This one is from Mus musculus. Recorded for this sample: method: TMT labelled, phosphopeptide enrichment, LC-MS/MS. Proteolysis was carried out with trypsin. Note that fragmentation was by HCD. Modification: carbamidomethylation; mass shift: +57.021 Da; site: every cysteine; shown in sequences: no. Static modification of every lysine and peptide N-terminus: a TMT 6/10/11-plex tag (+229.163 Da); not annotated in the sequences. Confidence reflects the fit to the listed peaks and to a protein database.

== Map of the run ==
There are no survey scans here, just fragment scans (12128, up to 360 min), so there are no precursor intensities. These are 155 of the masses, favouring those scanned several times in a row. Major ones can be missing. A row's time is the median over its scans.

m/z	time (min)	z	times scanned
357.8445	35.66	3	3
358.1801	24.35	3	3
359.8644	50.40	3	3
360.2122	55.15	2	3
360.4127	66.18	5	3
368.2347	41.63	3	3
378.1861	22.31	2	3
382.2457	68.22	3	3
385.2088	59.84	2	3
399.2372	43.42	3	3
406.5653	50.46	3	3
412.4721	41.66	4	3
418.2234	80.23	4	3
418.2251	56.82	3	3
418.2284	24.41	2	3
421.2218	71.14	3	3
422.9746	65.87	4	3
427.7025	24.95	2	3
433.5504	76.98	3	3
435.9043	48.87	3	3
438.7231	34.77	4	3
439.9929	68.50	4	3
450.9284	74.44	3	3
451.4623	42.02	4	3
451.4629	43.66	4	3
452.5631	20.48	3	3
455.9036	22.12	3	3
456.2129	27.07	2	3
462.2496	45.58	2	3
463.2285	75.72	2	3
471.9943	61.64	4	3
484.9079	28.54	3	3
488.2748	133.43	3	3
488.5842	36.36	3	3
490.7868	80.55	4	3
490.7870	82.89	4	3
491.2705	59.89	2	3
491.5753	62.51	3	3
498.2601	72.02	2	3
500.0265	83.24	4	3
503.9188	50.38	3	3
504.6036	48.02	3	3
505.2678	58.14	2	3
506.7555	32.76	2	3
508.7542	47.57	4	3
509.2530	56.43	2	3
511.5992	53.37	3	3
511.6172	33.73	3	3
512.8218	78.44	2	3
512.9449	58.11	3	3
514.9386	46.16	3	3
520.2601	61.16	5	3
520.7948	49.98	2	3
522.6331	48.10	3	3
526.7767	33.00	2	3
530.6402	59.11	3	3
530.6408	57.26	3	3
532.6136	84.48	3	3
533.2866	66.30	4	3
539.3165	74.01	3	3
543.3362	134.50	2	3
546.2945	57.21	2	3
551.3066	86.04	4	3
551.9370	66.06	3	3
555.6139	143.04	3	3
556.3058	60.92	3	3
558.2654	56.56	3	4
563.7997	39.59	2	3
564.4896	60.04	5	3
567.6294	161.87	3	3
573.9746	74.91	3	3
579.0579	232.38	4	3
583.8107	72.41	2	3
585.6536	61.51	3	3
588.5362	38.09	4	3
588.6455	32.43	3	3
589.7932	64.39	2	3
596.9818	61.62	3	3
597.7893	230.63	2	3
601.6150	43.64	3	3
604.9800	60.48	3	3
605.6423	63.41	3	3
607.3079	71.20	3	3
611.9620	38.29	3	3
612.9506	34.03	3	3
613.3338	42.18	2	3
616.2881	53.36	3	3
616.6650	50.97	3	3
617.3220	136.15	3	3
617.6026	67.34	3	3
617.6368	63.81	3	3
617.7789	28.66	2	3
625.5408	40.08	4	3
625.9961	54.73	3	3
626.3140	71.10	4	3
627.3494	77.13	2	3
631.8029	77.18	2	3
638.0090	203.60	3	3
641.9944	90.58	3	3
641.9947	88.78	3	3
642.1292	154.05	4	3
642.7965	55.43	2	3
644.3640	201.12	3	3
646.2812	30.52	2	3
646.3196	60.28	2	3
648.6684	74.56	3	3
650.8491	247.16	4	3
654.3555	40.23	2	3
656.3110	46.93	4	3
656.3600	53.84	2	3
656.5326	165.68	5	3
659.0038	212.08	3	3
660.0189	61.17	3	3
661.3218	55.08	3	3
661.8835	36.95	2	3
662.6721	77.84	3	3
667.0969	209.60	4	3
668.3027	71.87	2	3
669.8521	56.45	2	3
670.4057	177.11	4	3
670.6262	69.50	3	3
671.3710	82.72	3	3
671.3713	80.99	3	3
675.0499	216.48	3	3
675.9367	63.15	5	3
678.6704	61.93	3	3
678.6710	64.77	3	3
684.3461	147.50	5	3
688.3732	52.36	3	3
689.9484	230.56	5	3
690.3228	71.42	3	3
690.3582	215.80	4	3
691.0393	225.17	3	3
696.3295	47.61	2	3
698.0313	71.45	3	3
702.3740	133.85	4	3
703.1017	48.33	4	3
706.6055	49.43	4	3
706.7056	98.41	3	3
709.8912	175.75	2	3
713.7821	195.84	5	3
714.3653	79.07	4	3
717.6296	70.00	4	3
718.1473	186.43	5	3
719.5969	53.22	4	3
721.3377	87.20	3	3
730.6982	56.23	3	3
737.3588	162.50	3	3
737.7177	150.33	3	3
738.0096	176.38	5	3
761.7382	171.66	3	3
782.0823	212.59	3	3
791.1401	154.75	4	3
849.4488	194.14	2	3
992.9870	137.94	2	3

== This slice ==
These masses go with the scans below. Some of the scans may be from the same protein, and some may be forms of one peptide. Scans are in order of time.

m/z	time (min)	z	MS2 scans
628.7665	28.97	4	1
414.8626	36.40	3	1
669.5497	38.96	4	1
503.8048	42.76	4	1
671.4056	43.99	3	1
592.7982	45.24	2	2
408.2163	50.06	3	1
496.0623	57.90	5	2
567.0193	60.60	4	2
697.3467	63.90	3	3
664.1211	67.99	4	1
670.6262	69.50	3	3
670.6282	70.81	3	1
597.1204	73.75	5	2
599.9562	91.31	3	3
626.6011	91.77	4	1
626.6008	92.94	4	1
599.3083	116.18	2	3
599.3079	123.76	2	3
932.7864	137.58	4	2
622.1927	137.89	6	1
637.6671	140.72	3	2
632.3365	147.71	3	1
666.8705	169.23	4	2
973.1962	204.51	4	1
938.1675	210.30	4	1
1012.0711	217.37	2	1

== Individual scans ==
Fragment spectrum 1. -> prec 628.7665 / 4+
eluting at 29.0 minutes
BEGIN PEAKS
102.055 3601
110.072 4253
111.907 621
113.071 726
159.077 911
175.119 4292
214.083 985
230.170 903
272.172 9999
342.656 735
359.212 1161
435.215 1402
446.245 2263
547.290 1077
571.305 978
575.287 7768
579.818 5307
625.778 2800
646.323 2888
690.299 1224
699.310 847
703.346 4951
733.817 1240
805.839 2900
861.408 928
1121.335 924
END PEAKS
Candidate: ESEAGTGSSEHEDGEREGS[+79.9663]PR, probability 0.99
Peak identities:
272.172	y2
575.287	b3
703.346	b5
175.119	y1
110.072	imm H
102.055	imm E
805.839	y15-H3PO4(2+)
646.323	b4
625.778	y11-H3PO4(2+)
446.245	b2
435.215	y8-H3PO4(2+)
733.817	y13-H3PO4(2+)
690.299	y12-H3PO4(2+)
359.212	b1
547.290	a3
861.408	b7
159.077	internal GT
230.170	tag ion

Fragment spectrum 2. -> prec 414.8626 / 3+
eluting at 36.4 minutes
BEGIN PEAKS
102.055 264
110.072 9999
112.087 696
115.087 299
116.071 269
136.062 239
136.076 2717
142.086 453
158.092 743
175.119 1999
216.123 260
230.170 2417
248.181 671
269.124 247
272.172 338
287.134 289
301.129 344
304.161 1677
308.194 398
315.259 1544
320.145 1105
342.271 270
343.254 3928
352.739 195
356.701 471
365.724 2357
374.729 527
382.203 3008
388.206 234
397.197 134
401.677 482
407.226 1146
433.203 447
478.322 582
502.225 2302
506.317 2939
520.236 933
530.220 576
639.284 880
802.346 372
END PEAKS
Candidate: IYHS[+79.9663]EER, probability 0.99
Peak identities:
110.072	imm H
343.254	b1
382.203	precursor-H3PO4(3+)
506.317	b2
136.076	imm Y
230.170	tag ion
502.225	y4-H3PO4
175.119	y1
304.161	y2
315.259	a1
320.145	y5-H3PO4(2+)
639.284	y5-H3PO4
158.092	y1-NH3
112.087	imm R-NH3
478.322	a2
401.677	y6-H3PO4(2+)
356.701	b4-H3PO4(2+)
433.203	y3
802.346	y6-H3PO4
301.129	internal YH
287.134	y2-NH3
102.055	imm E

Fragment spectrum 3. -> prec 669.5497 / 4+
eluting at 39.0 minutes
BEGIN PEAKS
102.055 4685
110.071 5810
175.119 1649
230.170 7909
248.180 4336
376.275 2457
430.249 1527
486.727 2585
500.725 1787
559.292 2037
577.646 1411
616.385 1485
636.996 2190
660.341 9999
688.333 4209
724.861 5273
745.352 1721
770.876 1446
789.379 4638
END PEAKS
Candidate: AEEEGGS[+79.9663]EEEGSDRSPQESK, probability 0.90
Peak identities:
660.341	y10(2+)
230.170	tag ion
724.861	y11(2+)
102.055	imm E
789.379	y12(2+)
688.333	b4
376.275	y1
559.292	b3
745.352	b5
430.249	b2

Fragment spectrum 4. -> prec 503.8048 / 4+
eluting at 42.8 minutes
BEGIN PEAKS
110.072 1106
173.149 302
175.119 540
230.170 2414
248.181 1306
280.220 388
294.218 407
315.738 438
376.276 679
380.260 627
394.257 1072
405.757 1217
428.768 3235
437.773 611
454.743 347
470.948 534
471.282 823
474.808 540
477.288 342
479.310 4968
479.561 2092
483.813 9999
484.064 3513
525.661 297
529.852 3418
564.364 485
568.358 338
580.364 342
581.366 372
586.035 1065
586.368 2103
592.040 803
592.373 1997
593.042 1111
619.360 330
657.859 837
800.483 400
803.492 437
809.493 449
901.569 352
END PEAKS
Candidate: KAES[+79.9663]PVKEK, probability 0.99
Peak identities:
479.310	precursor-H3PO4(4+)
529.852	y5(2+)
428.768	b4-H3PO4(2+)
230.170	tag ion
479.561	precursor-H3PO4(4+)+i
394.257	b3(2+)
376.276	y1
564.364	y6-H3PO4(2+)
294.218	b1(2+)
477.288	b5-H3PO4(2+)

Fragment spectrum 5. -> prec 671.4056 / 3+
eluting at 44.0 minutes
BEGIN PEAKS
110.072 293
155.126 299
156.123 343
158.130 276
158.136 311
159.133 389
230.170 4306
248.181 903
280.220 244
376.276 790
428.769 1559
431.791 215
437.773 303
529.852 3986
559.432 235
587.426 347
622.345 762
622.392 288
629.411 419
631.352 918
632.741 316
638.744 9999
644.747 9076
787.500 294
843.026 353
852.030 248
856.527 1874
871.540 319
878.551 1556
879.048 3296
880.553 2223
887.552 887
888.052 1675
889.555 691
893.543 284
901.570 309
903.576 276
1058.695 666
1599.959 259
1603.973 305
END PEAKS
Candidate: KAES[+79.9663]PVKEK, probability 0.98
Peak identities:
638.744	precursor-H3PO4(3+)
230.170	tag ion
529.852	y5(2+)
856.527	b4-H3PO4
428.769	b4-H3PO4(2+)
376.276	y1
1058.695	y5
587.426	b1
787.500	b3
559.432	a1
431.791	y3(2+)

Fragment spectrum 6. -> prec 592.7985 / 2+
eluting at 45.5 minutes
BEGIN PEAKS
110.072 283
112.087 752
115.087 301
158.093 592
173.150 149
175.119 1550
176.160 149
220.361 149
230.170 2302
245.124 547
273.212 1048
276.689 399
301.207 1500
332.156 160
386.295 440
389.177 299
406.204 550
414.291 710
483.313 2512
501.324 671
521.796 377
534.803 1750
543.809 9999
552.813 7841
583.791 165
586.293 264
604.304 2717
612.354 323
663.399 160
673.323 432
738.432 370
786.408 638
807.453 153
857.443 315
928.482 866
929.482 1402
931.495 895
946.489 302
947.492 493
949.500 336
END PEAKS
Candidate: ALS[+79.9663]PTGSSR, probability 0.99
Peak identities:
543.809	precursor-H3PO4(2+)
604.304	y6
483.313	b3-H3PO4
230.170	tag ion
175.119	y1
301.207	b1
273.212	a1
112.087	imm R-NH3
414.291	b2
786.408	y8-H3PO4
158.093	y1-NH3
406.204	y4
245.124	y2-NH3
386.295	a2
673.323	y7-H3PO4
738.432	b6-H3PO4
389.177	y4-NH3
586.293	y6-H2O
583.791	precursor-H2O(2+)
332.156	y3-NH3

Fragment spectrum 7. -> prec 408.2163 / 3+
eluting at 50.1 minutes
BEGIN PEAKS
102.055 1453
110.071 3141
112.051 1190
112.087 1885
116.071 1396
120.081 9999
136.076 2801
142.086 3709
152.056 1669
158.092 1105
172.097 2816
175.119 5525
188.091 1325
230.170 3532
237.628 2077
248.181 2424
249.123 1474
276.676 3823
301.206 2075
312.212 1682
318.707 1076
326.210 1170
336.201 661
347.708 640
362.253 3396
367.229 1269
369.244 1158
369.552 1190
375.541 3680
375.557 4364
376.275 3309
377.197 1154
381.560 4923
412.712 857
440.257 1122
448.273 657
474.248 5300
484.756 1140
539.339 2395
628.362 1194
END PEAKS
Candidate: RPS[+79.9663]VPMAR, probability 0.99
Peak identities:
175.119	y1
474.248	y4
375.557	precursor-H3PO4(3+)
276.676	b3-H3PO4(2+)
230.170	tag ion
237.628	y4(2+)
112.087	imm R-NH3
326.210	b4-H3PO4(2+)
377.197	y3
440.257	b6-H3PO4(2+)
158.092	y1-NH3

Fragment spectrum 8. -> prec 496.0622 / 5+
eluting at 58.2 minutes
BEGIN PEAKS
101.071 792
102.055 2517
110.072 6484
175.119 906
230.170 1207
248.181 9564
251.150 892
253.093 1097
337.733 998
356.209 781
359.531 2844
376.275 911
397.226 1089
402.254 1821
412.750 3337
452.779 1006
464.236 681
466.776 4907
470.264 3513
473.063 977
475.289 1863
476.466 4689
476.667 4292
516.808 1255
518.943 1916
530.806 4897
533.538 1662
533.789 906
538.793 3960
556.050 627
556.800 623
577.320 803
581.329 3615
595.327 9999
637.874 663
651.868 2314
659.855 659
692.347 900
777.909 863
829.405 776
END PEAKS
Candidate: no peptide assigned

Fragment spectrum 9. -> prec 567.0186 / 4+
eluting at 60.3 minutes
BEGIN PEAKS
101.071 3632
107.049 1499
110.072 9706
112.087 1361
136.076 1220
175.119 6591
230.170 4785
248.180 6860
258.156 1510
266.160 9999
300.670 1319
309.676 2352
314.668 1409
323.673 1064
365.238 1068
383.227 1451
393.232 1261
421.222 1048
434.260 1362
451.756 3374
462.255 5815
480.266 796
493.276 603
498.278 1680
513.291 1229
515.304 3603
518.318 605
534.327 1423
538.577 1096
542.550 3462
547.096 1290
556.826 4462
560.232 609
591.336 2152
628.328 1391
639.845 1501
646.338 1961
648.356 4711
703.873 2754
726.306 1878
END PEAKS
Candidate: YS[+79.9663]PSQNS[+79.9663]PIHHIPSRR, probability 0.95
Peak identities:
110.072	imm H
175.119	y1
462.255	b2-H3PO4
230.170	tag ion
648.356	y11-H3PO4(2+)
556.826	y9(2+)
101.071	imm Q
515.304	y4
451.756	y7(2+)
591.336	y10-H3PO4(2+)
646.338	b4-H3PO4
726.306	b4-H2O
498.278	y4-NH3
258.156	y4(2+)
383.227	y6(2+)
112.087	imm R-NH3
393.232	b1
136.076	imm Y
365.238	a1
560.232	b2

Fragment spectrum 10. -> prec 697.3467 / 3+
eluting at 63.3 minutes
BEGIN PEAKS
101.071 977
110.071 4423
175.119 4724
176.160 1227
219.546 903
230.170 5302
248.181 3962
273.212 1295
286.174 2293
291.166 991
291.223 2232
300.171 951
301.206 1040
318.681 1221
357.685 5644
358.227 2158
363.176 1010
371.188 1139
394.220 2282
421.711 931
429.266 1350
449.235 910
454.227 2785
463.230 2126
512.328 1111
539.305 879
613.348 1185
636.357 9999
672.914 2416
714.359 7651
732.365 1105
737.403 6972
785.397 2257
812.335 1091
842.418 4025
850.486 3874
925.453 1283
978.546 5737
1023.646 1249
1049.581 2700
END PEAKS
Candidate: QAS[+79.9663]TDAGTAGALTPQHVR, probability 0.75; else QAST[+79.9663]DAGTAGALTPQHVR, probability 0.25
Same sequence; the site is what is uncertain.
Peak identities under the best match:
636.357	y5
714.359	b5-H3PO4
737.403	y6
978.546	y9
230.170	tag ion
175.119	y1
110.071	imm H
842.418	b7-H3PO4
850.486	y7
1049.581	y10
286.174	internal ALT
394.220	y3-NH3
785.397	b6-H3PO4
358.227	b1
429.266	b2
318.681	y5(2+)
812.335	b5
363.176	internal PQH
101.071	imm Q
539.305	y4

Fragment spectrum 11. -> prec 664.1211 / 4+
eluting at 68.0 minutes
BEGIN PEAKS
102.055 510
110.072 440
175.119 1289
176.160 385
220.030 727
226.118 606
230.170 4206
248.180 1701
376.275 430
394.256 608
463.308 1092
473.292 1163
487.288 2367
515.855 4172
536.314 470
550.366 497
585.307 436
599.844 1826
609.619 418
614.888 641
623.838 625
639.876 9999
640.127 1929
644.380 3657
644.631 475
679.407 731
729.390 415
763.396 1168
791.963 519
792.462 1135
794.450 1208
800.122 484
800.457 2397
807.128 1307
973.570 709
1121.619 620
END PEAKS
Candidate: KAEGEPQEES[+79.9663]PLKSK, probability 0.99
Peak identities:
230.170	tag ion
515.855	y5(2+)
487.288	b5(2+)
599.844	b7(2+)
763.396	b10-H3PO4(2+)
463.308	y2
679.407	y8-H3PO4(2+)
973.570	b5
614.888	y7-H3PO4(2+)
394.256	b3(2+)
791.963	y10-H3PO4(2+)
102.055	imm E
550.366	y6-H3PO4(2+)
376.275	y1

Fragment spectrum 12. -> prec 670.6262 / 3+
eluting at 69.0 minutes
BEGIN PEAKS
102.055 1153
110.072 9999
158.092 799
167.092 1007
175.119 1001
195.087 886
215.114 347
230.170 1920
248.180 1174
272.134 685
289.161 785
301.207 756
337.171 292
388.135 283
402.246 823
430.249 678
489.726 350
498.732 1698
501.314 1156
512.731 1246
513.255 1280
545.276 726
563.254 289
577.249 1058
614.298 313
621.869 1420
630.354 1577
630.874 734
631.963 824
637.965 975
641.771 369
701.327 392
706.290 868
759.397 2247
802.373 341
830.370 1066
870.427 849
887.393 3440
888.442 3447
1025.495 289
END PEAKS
Candidate: AEDS[+79.9663]SEGHEEEVLGGR, probability 0.70; else AEDSS[+79.9663]EGHEEEVLGGR, probability 0.30
Same sequence; the site is what is uncertain.
Peak identities under the best match:
110.072	imm H
888.442	y8
887.393	b7-H3PO4
759.397	y7
230.170	tag ion
630.354	y6
513.255	y9(2+)
512.731	b8-H3PO4(2+)
501.314	y5
102.055	imm E
830.370	b6-H3PO4
577.249	b9-H3PO4(2+)
167.092	internal GH-CO
175.119	y1
637.965	precursor-H3PO4(3+)
195.087	internal GH
706.290	b11-H3PO4(2+)
870.427	y8-H2O
402.246	y4
158.092	y1-NH3
289.161	y3
301.207	b1
545.276	b3
272.134	y3-NH3
430.249	b2
701.327	b5-H3PO4
641.771	b10-H3PO4(2+)
215.114	y2-NH3
614.298	b4-H3PO4
1025.495	y9
388.135	internal EEE

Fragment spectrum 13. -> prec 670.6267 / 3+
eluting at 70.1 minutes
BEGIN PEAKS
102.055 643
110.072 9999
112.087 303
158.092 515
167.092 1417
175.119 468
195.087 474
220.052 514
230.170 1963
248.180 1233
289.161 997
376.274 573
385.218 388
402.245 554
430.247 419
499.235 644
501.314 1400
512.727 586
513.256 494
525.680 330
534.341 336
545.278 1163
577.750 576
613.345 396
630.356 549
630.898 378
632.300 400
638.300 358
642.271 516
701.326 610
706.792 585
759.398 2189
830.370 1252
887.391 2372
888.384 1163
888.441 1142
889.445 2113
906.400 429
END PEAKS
Candidate: AEDSS[+79.9663]EGHEEEVLGGR, probability 0.85; else AEDS[+79.9663]SEGHEEEVLGGR, probability 0.15
Same sequence; the site is what is uncertain.
Peak identities under the best match:
110.072	imm H
887.391	b7-H3PO4
759.398	y7
230.170	tag ion
167.092	internal GH-CO
501.314	y5
830.370	b6-H3PO4
545.278	b3
888.441	y8
289.161	y3
102.055	imm E
701.326	b5-H3PO4
512.727	b8-H3PO4(2+)
402.245	y4
630.356	y6
158.092	y1-NH3
513.256	y9(2+)
195.087	internal GH
175.119	y1
430.247	b2
385.218	y4-NH3
112.087	imm R-NH3

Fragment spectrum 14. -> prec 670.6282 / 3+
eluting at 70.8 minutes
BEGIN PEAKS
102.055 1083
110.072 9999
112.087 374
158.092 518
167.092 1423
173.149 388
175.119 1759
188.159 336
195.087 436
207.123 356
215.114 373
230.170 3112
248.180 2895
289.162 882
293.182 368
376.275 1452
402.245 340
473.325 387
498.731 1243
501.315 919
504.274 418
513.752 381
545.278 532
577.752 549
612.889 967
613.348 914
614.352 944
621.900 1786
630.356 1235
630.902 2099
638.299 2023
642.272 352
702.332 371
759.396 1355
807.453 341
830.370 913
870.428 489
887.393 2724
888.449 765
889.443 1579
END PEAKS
Same precursor as scan 13. Recurring here: that scan's b3, y1, y3, y4, y5, y6, y7 and y8.
Candidate: AEDSS[+79.9663]EGHEEEVLGGR, probability 0.55; else AEDS[+79.9663]SEGHEEEVLGGR, probability 0.45
Same sequence; the site is what is uncertain.
Peak identities under the best match:
110.072	imm H
230.170	tag ion
887.393	b7-H3PO4
175.119	y1
167.092	internal GH-CO
759.396	y7
630.356	y6
102.055	imm E
501.315	y5
830.370	b6-H3PO4
289.162	y3
888.449	y8
545.278	b3
158.092	y1-NH3
870.428	y8-H2O
195.087	internal GH
112.087	imm R-NH3
215.114	y2-NH3
402.245	y4

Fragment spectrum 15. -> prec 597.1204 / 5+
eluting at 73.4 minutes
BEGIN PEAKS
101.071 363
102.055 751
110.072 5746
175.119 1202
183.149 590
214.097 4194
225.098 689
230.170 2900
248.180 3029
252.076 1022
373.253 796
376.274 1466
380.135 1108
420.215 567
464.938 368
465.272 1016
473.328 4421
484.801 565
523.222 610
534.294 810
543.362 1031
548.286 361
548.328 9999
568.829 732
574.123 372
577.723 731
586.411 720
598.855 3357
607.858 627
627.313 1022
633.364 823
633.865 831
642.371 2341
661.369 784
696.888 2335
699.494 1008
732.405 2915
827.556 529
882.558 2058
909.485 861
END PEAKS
Candidate: GTKPGS[+79.9663]LDSHAAGQPLPRPSVSQR, probability 0.65; else GT[+79.9663]KPGSLDSHAAGQPLPRPSVSQR, probability 0.15; else GTKPGSLDS[+79.9663]HAAGQPLPRPSVSQR, probability 0.10
Same sequence; the site is what is uncertain.
Peak identities under the best match:
110.072	imm H
598.855	b8-H3PO4(2+)
732.405	y14(2+)
230.170	tag ion
642.371	b9-H3PO4(2+)
696.888	y13(2+)
175.119	y1
909.485	y8-NH3
534.294	y15(3+)
373.253	b3(2+)
661.369	y12(2+)
568.829	y10(2+)
484.801	b6-H3PO4(2+)
101.071	imm Q

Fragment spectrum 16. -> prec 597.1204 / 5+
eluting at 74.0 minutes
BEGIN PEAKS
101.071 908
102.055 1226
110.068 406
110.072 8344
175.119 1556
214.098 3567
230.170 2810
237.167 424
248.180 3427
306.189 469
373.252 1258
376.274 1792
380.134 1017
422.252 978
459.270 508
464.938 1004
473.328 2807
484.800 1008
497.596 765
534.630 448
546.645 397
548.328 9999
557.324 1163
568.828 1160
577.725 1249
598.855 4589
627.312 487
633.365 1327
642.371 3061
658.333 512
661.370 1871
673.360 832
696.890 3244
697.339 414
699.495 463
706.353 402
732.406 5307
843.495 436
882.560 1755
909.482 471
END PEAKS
Candidate: GTKPGS[+79.9663]LDSHAAGQPLPRPSVSQR, probability 0.70; else GT[+79.9663]KPGSLDSHAAGQPLPRPSVSQR, probability 0.15
Same sequence; the site is what is uncertain.
Peak identities under the best match:
110.072	imm H
732.406	y14(2+)
598.855	b8-H3PO4(2+)
696.890	y13(2+)
642.371	b9-H3PO4(2+)
230.170	tag ion
661.370	y12(2+)
175.119	y1
373.252	b3(2+)
568.828	y10(2+)
484.800	b6-H3PO4(2+)
101.071	imm Q
673.360	y6
909.482	y8-NH3

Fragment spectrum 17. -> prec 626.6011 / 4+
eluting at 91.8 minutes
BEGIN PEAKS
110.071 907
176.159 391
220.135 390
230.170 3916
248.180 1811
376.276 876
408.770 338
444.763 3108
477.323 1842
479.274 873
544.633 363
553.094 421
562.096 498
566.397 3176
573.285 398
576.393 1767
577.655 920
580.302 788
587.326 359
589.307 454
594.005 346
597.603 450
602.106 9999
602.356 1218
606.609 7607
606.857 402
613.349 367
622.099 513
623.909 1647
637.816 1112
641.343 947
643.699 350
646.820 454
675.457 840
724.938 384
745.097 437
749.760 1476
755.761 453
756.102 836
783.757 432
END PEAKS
Candidate: KGEDS[+79.9663]SDDKVVVTK, probability 0.98
Peak identities:
602.106	precursor-H3PO4(4+)
230.170	tag ion
566.397	y6(2+)
444.763	b4(2+)
477.323	y2
576.393	y3
623.909	y7(2+)
602.356	precursor-H3PO4(4+)+i
637.816	b8-H3PO4(2+)
376.276	y1
479.274	b5-H3PO4(2+)
675.457	y4
580.302	b7-H3PO4(2+)
622.099	precursor-H2O(4+)
724.938	y9(2+)

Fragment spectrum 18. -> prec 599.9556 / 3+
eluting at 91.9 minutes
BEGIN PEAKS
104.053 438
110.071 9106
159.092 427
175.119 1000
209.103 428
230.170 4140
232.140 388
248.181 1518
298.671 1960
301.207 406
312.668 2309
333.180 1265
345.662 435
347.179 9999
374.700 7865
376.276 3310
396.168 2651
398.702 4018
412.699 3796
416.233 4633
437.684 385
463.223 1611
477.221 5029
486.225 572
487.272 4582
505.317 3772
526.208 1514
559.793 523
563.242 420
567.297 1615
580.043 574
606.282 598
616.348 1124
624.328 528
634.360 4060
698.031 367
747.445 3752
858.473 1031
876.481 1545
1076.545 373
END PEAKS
Candidate: ADAHS[+79.9663]MELEEK, probability 0.99
Peak identities:
347.179	b5-H3PO4(2+)
110.071	imm H
477.221	b7-H3PO4(2+)
416.233	b2
487.272	b3
230.170	tag ion
634.360	y3
412.699	b6-H3PO4(2+)
505.317	y2
747.445	y4
376.276	y1
396.168	b5(2+)
312.668	b4(2+)
567.297	precursor-H3PO4(3+)
876.481	y5
526.208	b7(2+)
616.348	y3-H2O
858.473	y5-H2O
624.328	b4
104.053	imm M
209.103	internal AH
301.207	b1
1076.545	y7-H3PO4

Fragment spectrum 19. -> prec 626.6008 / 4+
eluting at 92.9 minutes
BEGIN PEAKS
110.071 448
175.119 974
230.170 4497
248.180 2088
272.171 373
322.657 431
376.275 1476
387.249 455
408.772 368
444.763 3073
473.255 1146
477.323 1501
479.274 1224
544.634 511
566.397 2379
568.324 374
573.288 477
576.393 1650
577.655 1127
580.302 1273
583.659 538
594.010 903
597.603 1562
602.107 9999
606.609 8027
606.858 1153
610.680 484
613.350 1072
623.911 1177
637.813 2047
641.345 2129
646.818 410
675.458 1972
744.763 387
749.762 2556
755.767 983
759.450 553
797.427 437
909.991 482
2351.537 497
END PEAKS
Same precursor as scan 17. Recurring here: that scan's b4(2+), y1, y2, y3, y4, y6(2+) and y7(2+).
Candidate: KGEDS[+79.9663]SDDKVVVTK, probability 0.95; else KGEDSS[+79.9663]DDKVVVTK, probability 0.05
Same sequence; the site is what is uncertain.
Peak identities under the best match:
602.107	precursor-H3PO4(4+)
230.170	tag ion
444.763	b4(2+)
566.397	y6(2+)
637.813	b8-H3PO4(2+)
675.458	y4
576.393	y3
477.323	y2
376.275	y1
580.302	b7-H3PO4(2+)
479.274	b5-H3PO4(2+)
623.911	y7(2+)
759.450	y10-H3PO4(2+)
909.991	y13-H3PO4(2+)
387.249	b3(2+)

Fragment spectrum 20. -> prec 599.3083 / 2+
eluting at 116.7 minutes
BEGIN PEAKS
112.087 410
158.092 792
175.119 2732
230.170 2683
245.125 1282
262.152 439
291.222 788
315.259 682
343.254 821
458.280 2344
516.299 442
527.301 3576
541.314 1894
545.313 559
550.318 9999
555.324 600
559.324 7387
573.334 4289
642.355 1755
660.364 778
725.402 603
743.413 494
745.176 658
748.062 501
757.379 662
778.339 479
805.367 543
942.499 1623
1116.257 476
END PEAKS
Candidate: LDS[+79.9663]PTLSR, probability 0.99
Peak identities:
550.318	precursor-H3PO4(2+)
573.334	y5
527.301	b3-H3PO4
175.119	y1
230.170	tag ion
458.280	b2
642.355	y6-H3PO4
245.125	y2-NH3
343.254	b1
158.092	y1-NH3
315.259	a1
757.379	y7-H3PO4
725.402	b5-H3PO4
555.324	y5-H2O
805.367	b5-H2O
262.152	y2
112.087	imm R-NH3

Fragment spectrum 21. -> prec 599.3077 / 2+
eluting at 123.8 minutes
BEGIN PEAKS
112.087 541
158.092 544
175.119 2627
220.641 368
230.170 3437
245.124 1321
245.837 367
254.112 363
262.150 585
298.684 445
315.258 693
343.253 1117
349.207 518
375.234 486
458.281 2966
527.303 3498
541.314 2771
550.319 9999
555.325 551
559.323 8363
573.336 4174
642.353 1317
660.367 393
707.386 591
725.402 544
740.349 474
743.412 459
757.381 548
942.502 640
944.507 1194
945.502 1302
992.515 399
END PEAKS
Same precursor as scan 20, but 7 min later. The peaks in common include that scan's b1, b2, y1, y2 and y5.
Candidate: LDS[+79.9663]PTLSR, probability 0.99
Peak identities:
550.319	precursor-H3PO4(2+)
573.336	y5
527.303	b3-H3PO4
230.170	tag ion
458.281	b2
175.119	y1
245.124	y2-NH3
642.353	y6-H3PO4
343.253	b1
315.258	a1
262.150	y2
555.325	y5-H2O
757.381	y7-H3PO4
725.402	b5-H3PO4
158.092	y1-NH3
112.087	imm R-NH3
375.234	y3

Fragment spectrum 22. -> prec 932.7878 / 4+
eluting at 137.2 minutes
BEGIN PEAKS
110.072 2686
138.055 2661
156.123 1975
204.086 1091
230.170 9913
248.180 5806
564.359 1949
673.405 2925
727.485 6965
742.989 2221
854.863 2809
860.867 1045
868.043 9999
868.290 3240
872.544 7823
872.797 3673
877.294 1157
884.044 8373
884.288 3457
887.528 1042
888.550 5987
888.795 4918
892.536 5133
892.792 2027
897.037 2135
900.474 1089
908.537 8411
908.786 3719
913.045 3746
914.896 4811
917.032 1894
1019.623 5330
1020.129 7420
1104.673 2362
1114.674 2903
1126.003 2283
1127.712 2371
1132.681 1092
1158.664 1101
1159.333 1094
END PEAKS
Candidate: AKS[+79.9663]PM[+15.9949]PKS[+79.9663]PVEEVKPKPEAK, probability 0.90
Peak identities:
230.170	tag ion
1020.129	y12(2+)+i
727.485	b3-H3PO4
1019.623	y12(2+)
913.045	y10-NH3(2+)
673.405	y4
1127.712	y6
742.989	y7(2+)
564.359	y6(2+)

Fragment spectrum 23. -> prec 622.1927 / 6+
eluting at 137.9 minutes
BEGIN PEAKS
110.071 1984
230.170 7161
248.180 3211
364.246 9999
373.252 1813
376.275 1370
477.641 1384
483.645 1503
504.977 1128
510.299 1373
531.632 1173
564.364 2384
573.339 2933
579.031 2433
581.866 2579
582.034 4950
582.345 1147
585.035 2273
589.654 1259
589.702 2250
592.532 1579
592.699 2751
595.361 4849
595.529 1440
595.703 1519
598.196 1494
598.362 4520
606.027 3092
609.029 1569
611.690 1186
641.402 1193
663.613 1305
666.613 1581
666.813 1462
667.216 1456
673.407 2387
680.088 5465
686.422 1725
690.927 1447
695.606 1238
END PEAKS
Candidate: AKS[+79.9663]PM[+15.9949]PKS[+79.9663]PVEEVKPKPEAK, probability 0.90
Peak identities:
364.246	b3-H3PO4(2+)
230.170	tag ion
680.088	y12(3+)
673.407	y4
564.364	y6(2+)
376.275	y1

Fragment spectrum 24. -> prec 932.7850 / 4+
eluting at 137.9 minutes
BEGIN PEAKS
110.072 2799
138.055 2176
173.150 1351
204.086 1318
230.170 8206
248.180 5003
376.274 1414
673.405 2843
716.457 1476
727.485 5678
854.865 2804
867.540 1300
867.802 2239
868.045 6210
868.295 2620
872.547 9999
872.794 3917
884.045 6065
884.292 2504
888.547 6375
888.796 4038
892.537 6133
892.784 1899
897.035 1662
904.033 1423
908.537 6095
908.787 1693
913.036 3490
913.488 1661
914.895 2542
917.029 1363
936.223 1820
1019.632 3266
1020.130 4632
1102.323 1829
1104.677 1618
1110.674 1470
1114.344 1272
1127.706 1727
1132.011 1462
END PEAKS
Same precursor as scan 22. The peaks in common include that scan's y4, y6 and y12(2+).
Candidate: AKS[+79.9663]PM[+15.9949]PKS[+79.9663]PVEEVKPKPEAK, probability 0.90
Peak identities:
230.170	tag ion
727.485	b3-H3PO4
1020.130	y12(2+)+i
1019.632	y12(2+)
673.405	y4
867.802	b14(3+)
1127.706	y6
1110.674	y6-NH3
376.274	y1

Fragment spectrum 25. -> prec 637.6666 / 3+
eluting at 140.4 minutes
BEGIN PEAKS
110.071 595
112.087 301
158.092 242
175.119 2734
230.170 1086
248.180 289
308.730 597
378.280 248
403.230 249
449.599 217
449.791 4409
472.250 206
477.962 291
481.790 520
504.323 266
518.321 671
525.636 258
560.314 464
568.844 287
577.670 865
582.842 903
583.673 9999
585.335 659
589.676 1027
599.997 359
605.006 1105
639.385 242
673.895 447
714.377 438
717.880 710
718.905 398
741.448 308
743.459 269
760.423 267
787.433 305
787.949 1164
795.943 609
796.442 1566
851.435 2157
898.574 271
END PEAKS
Candidate: M[+15.9949]KLDHELS[+79.9663]LDR, probability 0.99
Peak identities:
175.119	y1
851.435	y7-H3PO4
605.006	precursor-H3PO4(3+)
230.170	tag ion
585.335	y5-H3PO4
110.071	imm H
481.790	b4(2+)
714.377	y6-H3PO4
718.905	y10-H3PO4(2+)
112.087	imm R-NH3
898.574	b4-CH4SO
403.230	y3
158.092	y1-NH3
472.250	y4-H3PO4

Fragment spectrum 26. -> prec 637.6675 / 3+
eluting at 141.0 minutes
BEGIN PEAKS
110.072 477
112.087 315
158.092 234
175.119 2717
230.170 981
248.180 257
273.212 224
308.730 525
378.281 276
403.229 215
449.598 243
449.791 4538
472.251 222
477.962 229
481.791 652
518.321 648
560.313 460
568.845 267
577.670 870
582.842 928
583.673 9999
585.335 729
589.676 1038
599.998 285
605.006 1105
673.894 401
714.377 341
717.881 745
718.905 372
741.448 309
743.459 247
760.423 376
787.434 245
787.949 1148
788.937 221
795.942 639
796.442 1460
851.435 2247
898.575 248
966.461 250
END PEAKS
Same precursor as scan 25. Recurring here: that scan's b4(2+), y1 and y3.
Candidate: M[+15.9949]KLDHELS[+79.9663]LDR, probability 0.99
Peak identities:
175.119	y1
851.435	y7-H3PO4
605.006	precursor-H3PO4(3+)
230.170	tag ion
585.335	y5-H3PO4
481.791	b4(2+)
110.072	imm H
718.905	y10-H3PO4(2+)
714.377	y6-H3PO4
112.087	imm R-NH3
966.461	y8-H3PO4
898.575	b4-CH4SO
158.092	y1-NH3
472.251	y4-H3PO4
403.229	y3

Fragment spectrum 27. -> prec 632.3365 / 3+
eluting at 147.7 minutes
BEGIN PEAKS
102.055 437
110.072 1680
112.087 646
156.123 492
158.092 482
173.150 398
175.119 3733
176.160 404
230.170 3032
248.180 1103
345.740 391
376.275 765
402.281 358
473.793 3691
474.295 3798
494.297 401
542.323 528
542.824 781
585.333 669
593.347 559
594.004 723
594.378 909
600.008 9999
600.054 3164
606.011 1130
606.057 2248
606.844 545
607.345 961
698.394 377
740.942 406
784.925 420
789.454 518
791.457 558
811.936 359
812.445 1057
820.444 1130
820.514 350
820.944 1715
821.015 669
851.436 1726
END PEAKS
Candidate: MKLDHELS[+79.9663]LDR, probability 0.90
Peak identities:
474.295	b4(2+)+i
175.119	y1
473.793	b4(2+)
230.170	tag ion
851.436	y7-H3PO4
110.072	imm H
585.333	y5-H3PO4
112.087	imm R-NH3
606.844	b6(2+)
542.323	b5(2+)
158.092	y1-NH3
102.055	imm E

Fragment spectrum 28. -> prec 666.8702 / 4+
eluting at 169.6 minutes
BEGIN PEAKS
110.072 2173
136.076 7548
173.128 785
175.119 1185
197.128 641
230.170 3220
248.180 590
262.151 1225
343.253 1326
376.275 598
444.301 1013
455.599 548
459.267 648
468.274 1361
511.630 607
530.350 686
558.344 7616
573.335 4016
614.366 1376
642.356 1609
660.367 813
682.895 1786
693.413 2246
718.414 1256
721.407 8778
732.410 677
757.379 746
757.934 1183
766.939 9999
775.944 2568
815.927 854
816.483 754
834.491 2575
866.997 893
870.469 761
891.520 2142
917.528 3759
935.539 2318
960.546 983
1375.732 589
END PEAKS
Relative to scan 20, the neutral mass is about 1466.85 Da heavier. The peaks in common include that scan's b1, y1, y2 and y5.
Candidate: ITNYLTVPAHKLDS[+79.9663]PTLSR, probability 0.99
Peak identities:
766.939	y12-H3PO4(2+)
721.407	b4
558.344	b3
136.076	imm Y
573.335	y5
917.528	b6-H2O
230.170	tag ion
834.491	b5
935.539	b6
693.413	a4
110.072	imm H
891.520	internal PAHKLD
682.895	y10-H3PO4(2+)
642.356	y6-H3PO4
614.366	y9-H3PO4(2+)
343.253	b1
718.414	y11-H3PO4(2+)
262.151	y2
175.119	y1
444.301	b2
866.997	y14-H3PO4(2+)
815.927	y12(2+)
870.469	y8-H3PO4
816.483	b5-H2O
757.379	y7-H3PO4
530.350	a3
197.128	internal VP

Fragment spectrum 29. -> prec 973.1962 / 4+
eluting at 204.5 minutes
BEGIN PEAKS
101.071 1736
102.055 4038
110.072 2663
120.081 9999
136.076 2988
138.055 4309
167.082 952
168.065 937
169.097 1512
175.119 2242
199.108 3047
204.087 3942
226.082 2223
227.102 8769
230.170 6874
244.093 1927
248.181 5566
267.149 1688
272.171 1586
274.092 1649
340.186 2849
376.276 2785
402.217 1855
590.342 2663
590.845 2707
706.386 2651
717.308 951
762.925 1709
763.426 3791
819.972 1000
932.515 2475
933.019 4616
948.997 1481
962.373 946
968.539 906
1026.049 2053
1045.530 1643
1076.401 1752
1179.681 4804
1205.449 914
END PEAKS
Candidate: GDMS[+79.9663]DEDDENEFFDAPEIITMPENLGHKR, probability 0.90
Peak identities:
120.081	imm F
230.170	tag ion
1179.681	y8
933.019	y14(2+)+i
102.055	imm E
340.186	internal PEI
590.845	y8(2+)+i
110.072	imm H
590.342	y8(2+)
706.386	y10(2+)
932.515	y14(2+)
175.119	y1
402.217	b2
1076.401	b8-H3PO4
762.925	y11(2+)
717.308	b5-H3PO4
1205.449	b9-H3PO4

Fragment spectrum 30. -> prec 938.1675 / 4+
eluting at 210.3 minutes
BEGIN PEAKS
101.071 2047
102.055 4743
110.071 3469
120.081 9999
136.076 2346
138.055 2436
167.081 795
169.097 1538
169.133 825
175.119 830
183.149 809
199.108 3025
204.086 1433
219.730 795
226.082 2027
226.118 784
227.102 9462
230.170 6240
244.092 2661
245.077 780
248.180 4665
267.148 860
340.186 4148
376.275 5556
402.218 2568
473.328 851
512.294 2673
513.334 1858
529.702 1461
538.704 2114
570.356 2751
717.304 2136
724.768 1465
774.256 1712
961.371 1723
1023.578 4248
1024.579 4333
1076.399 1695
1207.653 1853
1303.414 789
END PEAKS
Candidate: GDMS[+79.9663]DEDDENEFFDAPEIITM[+15.9949]PENLGHK, probability 0.90
Peak identities:
120.081	imm F
230.170	tag ion
376.275	y1
102.055	imm E
1024.579	y7+i
1023.578	y7
340.186	internal PEI
110.071	imm H
570.356	y3
512.294	y7(2+)
402.218	b2
717.304	b5-H3PO4
513.334	y2
961.371	b7-H3PO4
1076.399	b8-H3PO4
1303.414	b9

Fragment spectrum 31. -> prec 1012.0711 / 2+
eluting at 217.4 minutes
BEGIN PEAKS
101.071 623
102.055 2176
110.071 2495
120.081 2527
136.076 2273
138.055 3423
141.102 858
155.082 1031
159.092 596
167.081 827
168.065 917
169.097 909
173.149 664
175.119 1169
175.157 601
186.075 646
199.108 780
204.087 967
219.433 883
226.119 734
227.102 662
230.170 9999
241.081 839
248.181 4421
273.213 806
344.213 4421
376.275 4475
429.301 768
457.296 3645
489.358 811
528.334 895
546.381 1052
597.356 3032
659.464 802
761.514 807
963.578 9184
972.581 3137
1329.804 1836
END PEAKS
Candidate: NLAS[+79.9663]PEGTLATLGLK, probability 0.95
Peak identities:
230.170	tag ion
376.275	y1
344.213	b1
457.296	b2
597.356	b4-H3PO4
102.055	imm E
546.381	y3
528.334	b3
489.358	y2
659.464	y4
429.301	a2

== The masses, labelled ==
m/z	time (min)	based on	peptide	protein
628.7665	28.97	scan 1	ESEAGTGSSEHEDGEREGS[+79.9663]PR	Dmxl2
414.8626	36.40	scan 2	IYHS[+79.9663]EER	Chgb
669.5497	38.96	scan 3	AEEEGGS[+79.9663]EEEGSDRSPQESK	Nefm
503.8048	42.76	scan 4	KAES[+79.9663]PVKEK	Nefm
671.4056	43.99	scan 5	KAES[+79.9663]PVKEK	Nefm
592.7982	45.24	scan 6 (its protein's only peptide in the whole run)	ALS[+79.9663]PTGSSR	Unc13a (rests on one peptide)
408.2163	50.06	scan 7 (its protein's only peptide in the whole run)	RPS[+79.9663]VPMAR	Tpgs1 (rests on one peptide)
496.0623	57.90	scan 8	unlabelled	-
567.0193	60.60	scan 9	YS[+79.9663]PSQNS[+79.9663]PIHHIPSRR	Bclaf1
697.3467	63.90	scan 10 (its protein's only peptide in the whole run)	QAS[+79.9663]TDAGTAGALTPQHVR (site uncertain)	Yap1 (rests on one peptide)
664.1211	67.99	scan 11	KAEGEPQEES[+79.9663]PLKSK	Bclaf1
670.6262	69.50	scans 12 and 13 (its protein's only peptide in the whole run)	AEDSS[+79.9663]EGHEEEVLGGR (site uncertain)	Ptprn (rests on one peptide)
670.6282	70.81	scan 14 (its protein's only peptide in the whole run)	AEDSS[+79.9663]EGHEEEVLGGR (site uncertain)	Ptprn (rests on one peptide)
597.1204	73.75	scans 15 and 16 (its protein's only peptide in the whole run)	GTKPGS[+79.9663]LDSHAAGQPLPRPSVSQR (site uncertain)	Plch2 (rests on one peptide)
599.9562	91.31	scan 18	ADAHS[+79.9663]MELEEK	Chgb
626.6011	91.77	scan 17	KGEDS[+79.9663]SDDKVVVTK	Nefm
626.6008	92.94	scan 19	KGEDS[+79.9663]SDDKVVVTK (site uncertain)	Nefm
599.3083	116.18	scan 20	LDS[+79.9663]PTLSR	Slc9a1
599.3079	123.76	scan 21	LDS[+79.9663]PTLSR	Slc9a1
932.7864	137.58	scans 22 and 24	AKS[+79.9663]PM[+15.9949]PKS[+79.9663]PVEEVKPKPEAK	Nefm
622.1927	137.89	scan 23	AKS[+79.9663]PM[+15.9949]PKS[+79.9663]PVEEVKPKPEAK	Nefm
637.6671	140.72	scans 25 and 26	M[+15.9949]KLDHELS[+79.9663]LDR	Dmxl2
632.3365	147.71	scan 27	MKLDHELS[+79.9663]LDR	Dmxl2
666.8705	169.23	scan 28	ITNYLTVPAHKLDS[+79.9663]PTLSR	Slc9a1
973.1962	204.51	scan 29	GDMS[+79.9663]DEDDENEFFDAPEIITMPENLGHKR	Osbp
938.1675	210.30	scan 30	GDMS[+79.9663]DEDDENEFFDAPEIITM[+15.9949]PENLGHK	Osbp
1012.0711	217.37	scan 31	NLAS[+79.9663]PEGTLATLGLK	Dmxl2

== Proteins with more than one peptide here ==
- Scans 1, 25, 26, 27 and 31: 3 peptides of DmX-like protein 2 (Dmxl2, Q8BPN8). These scans cover residues 444-475 and 1853-1867 of its 3032 residues.
- Scans 2 and 18: 2 peptides of Secretogranin-1 (Chgb, P16014). These scans cover residues 152-158 and 216-226 of its 677 residues.
- Scans 3, 4, 5, 17, 19, 22, 23 and 24: 4 peptides of Neurofilament medium polypeptide (Nefm, P08553). These scans cover residues 603-622, 666-674, 709-728 and 775-788 of its 848 residues.
- Scans 9 and 11: 2 peptides of Bcl-2-associated transcription factor 1 (Bclaf1, Q8K019). These scans cover residues 168-182 and 283-298 of its 919 residues.
- Scans 20, 21 and 28: 2 peptides of Sodium/hydrogen exchanger 1 (Slc9a1, Q61165). These scans cover residues 684-702 of its 820 residues.
- Scans 29 and 30: 2 peptides of Oxysterol-binding protein 1 (Osbp, Q3B7Z2). These scans cover residues 346-374 of its 805 residues.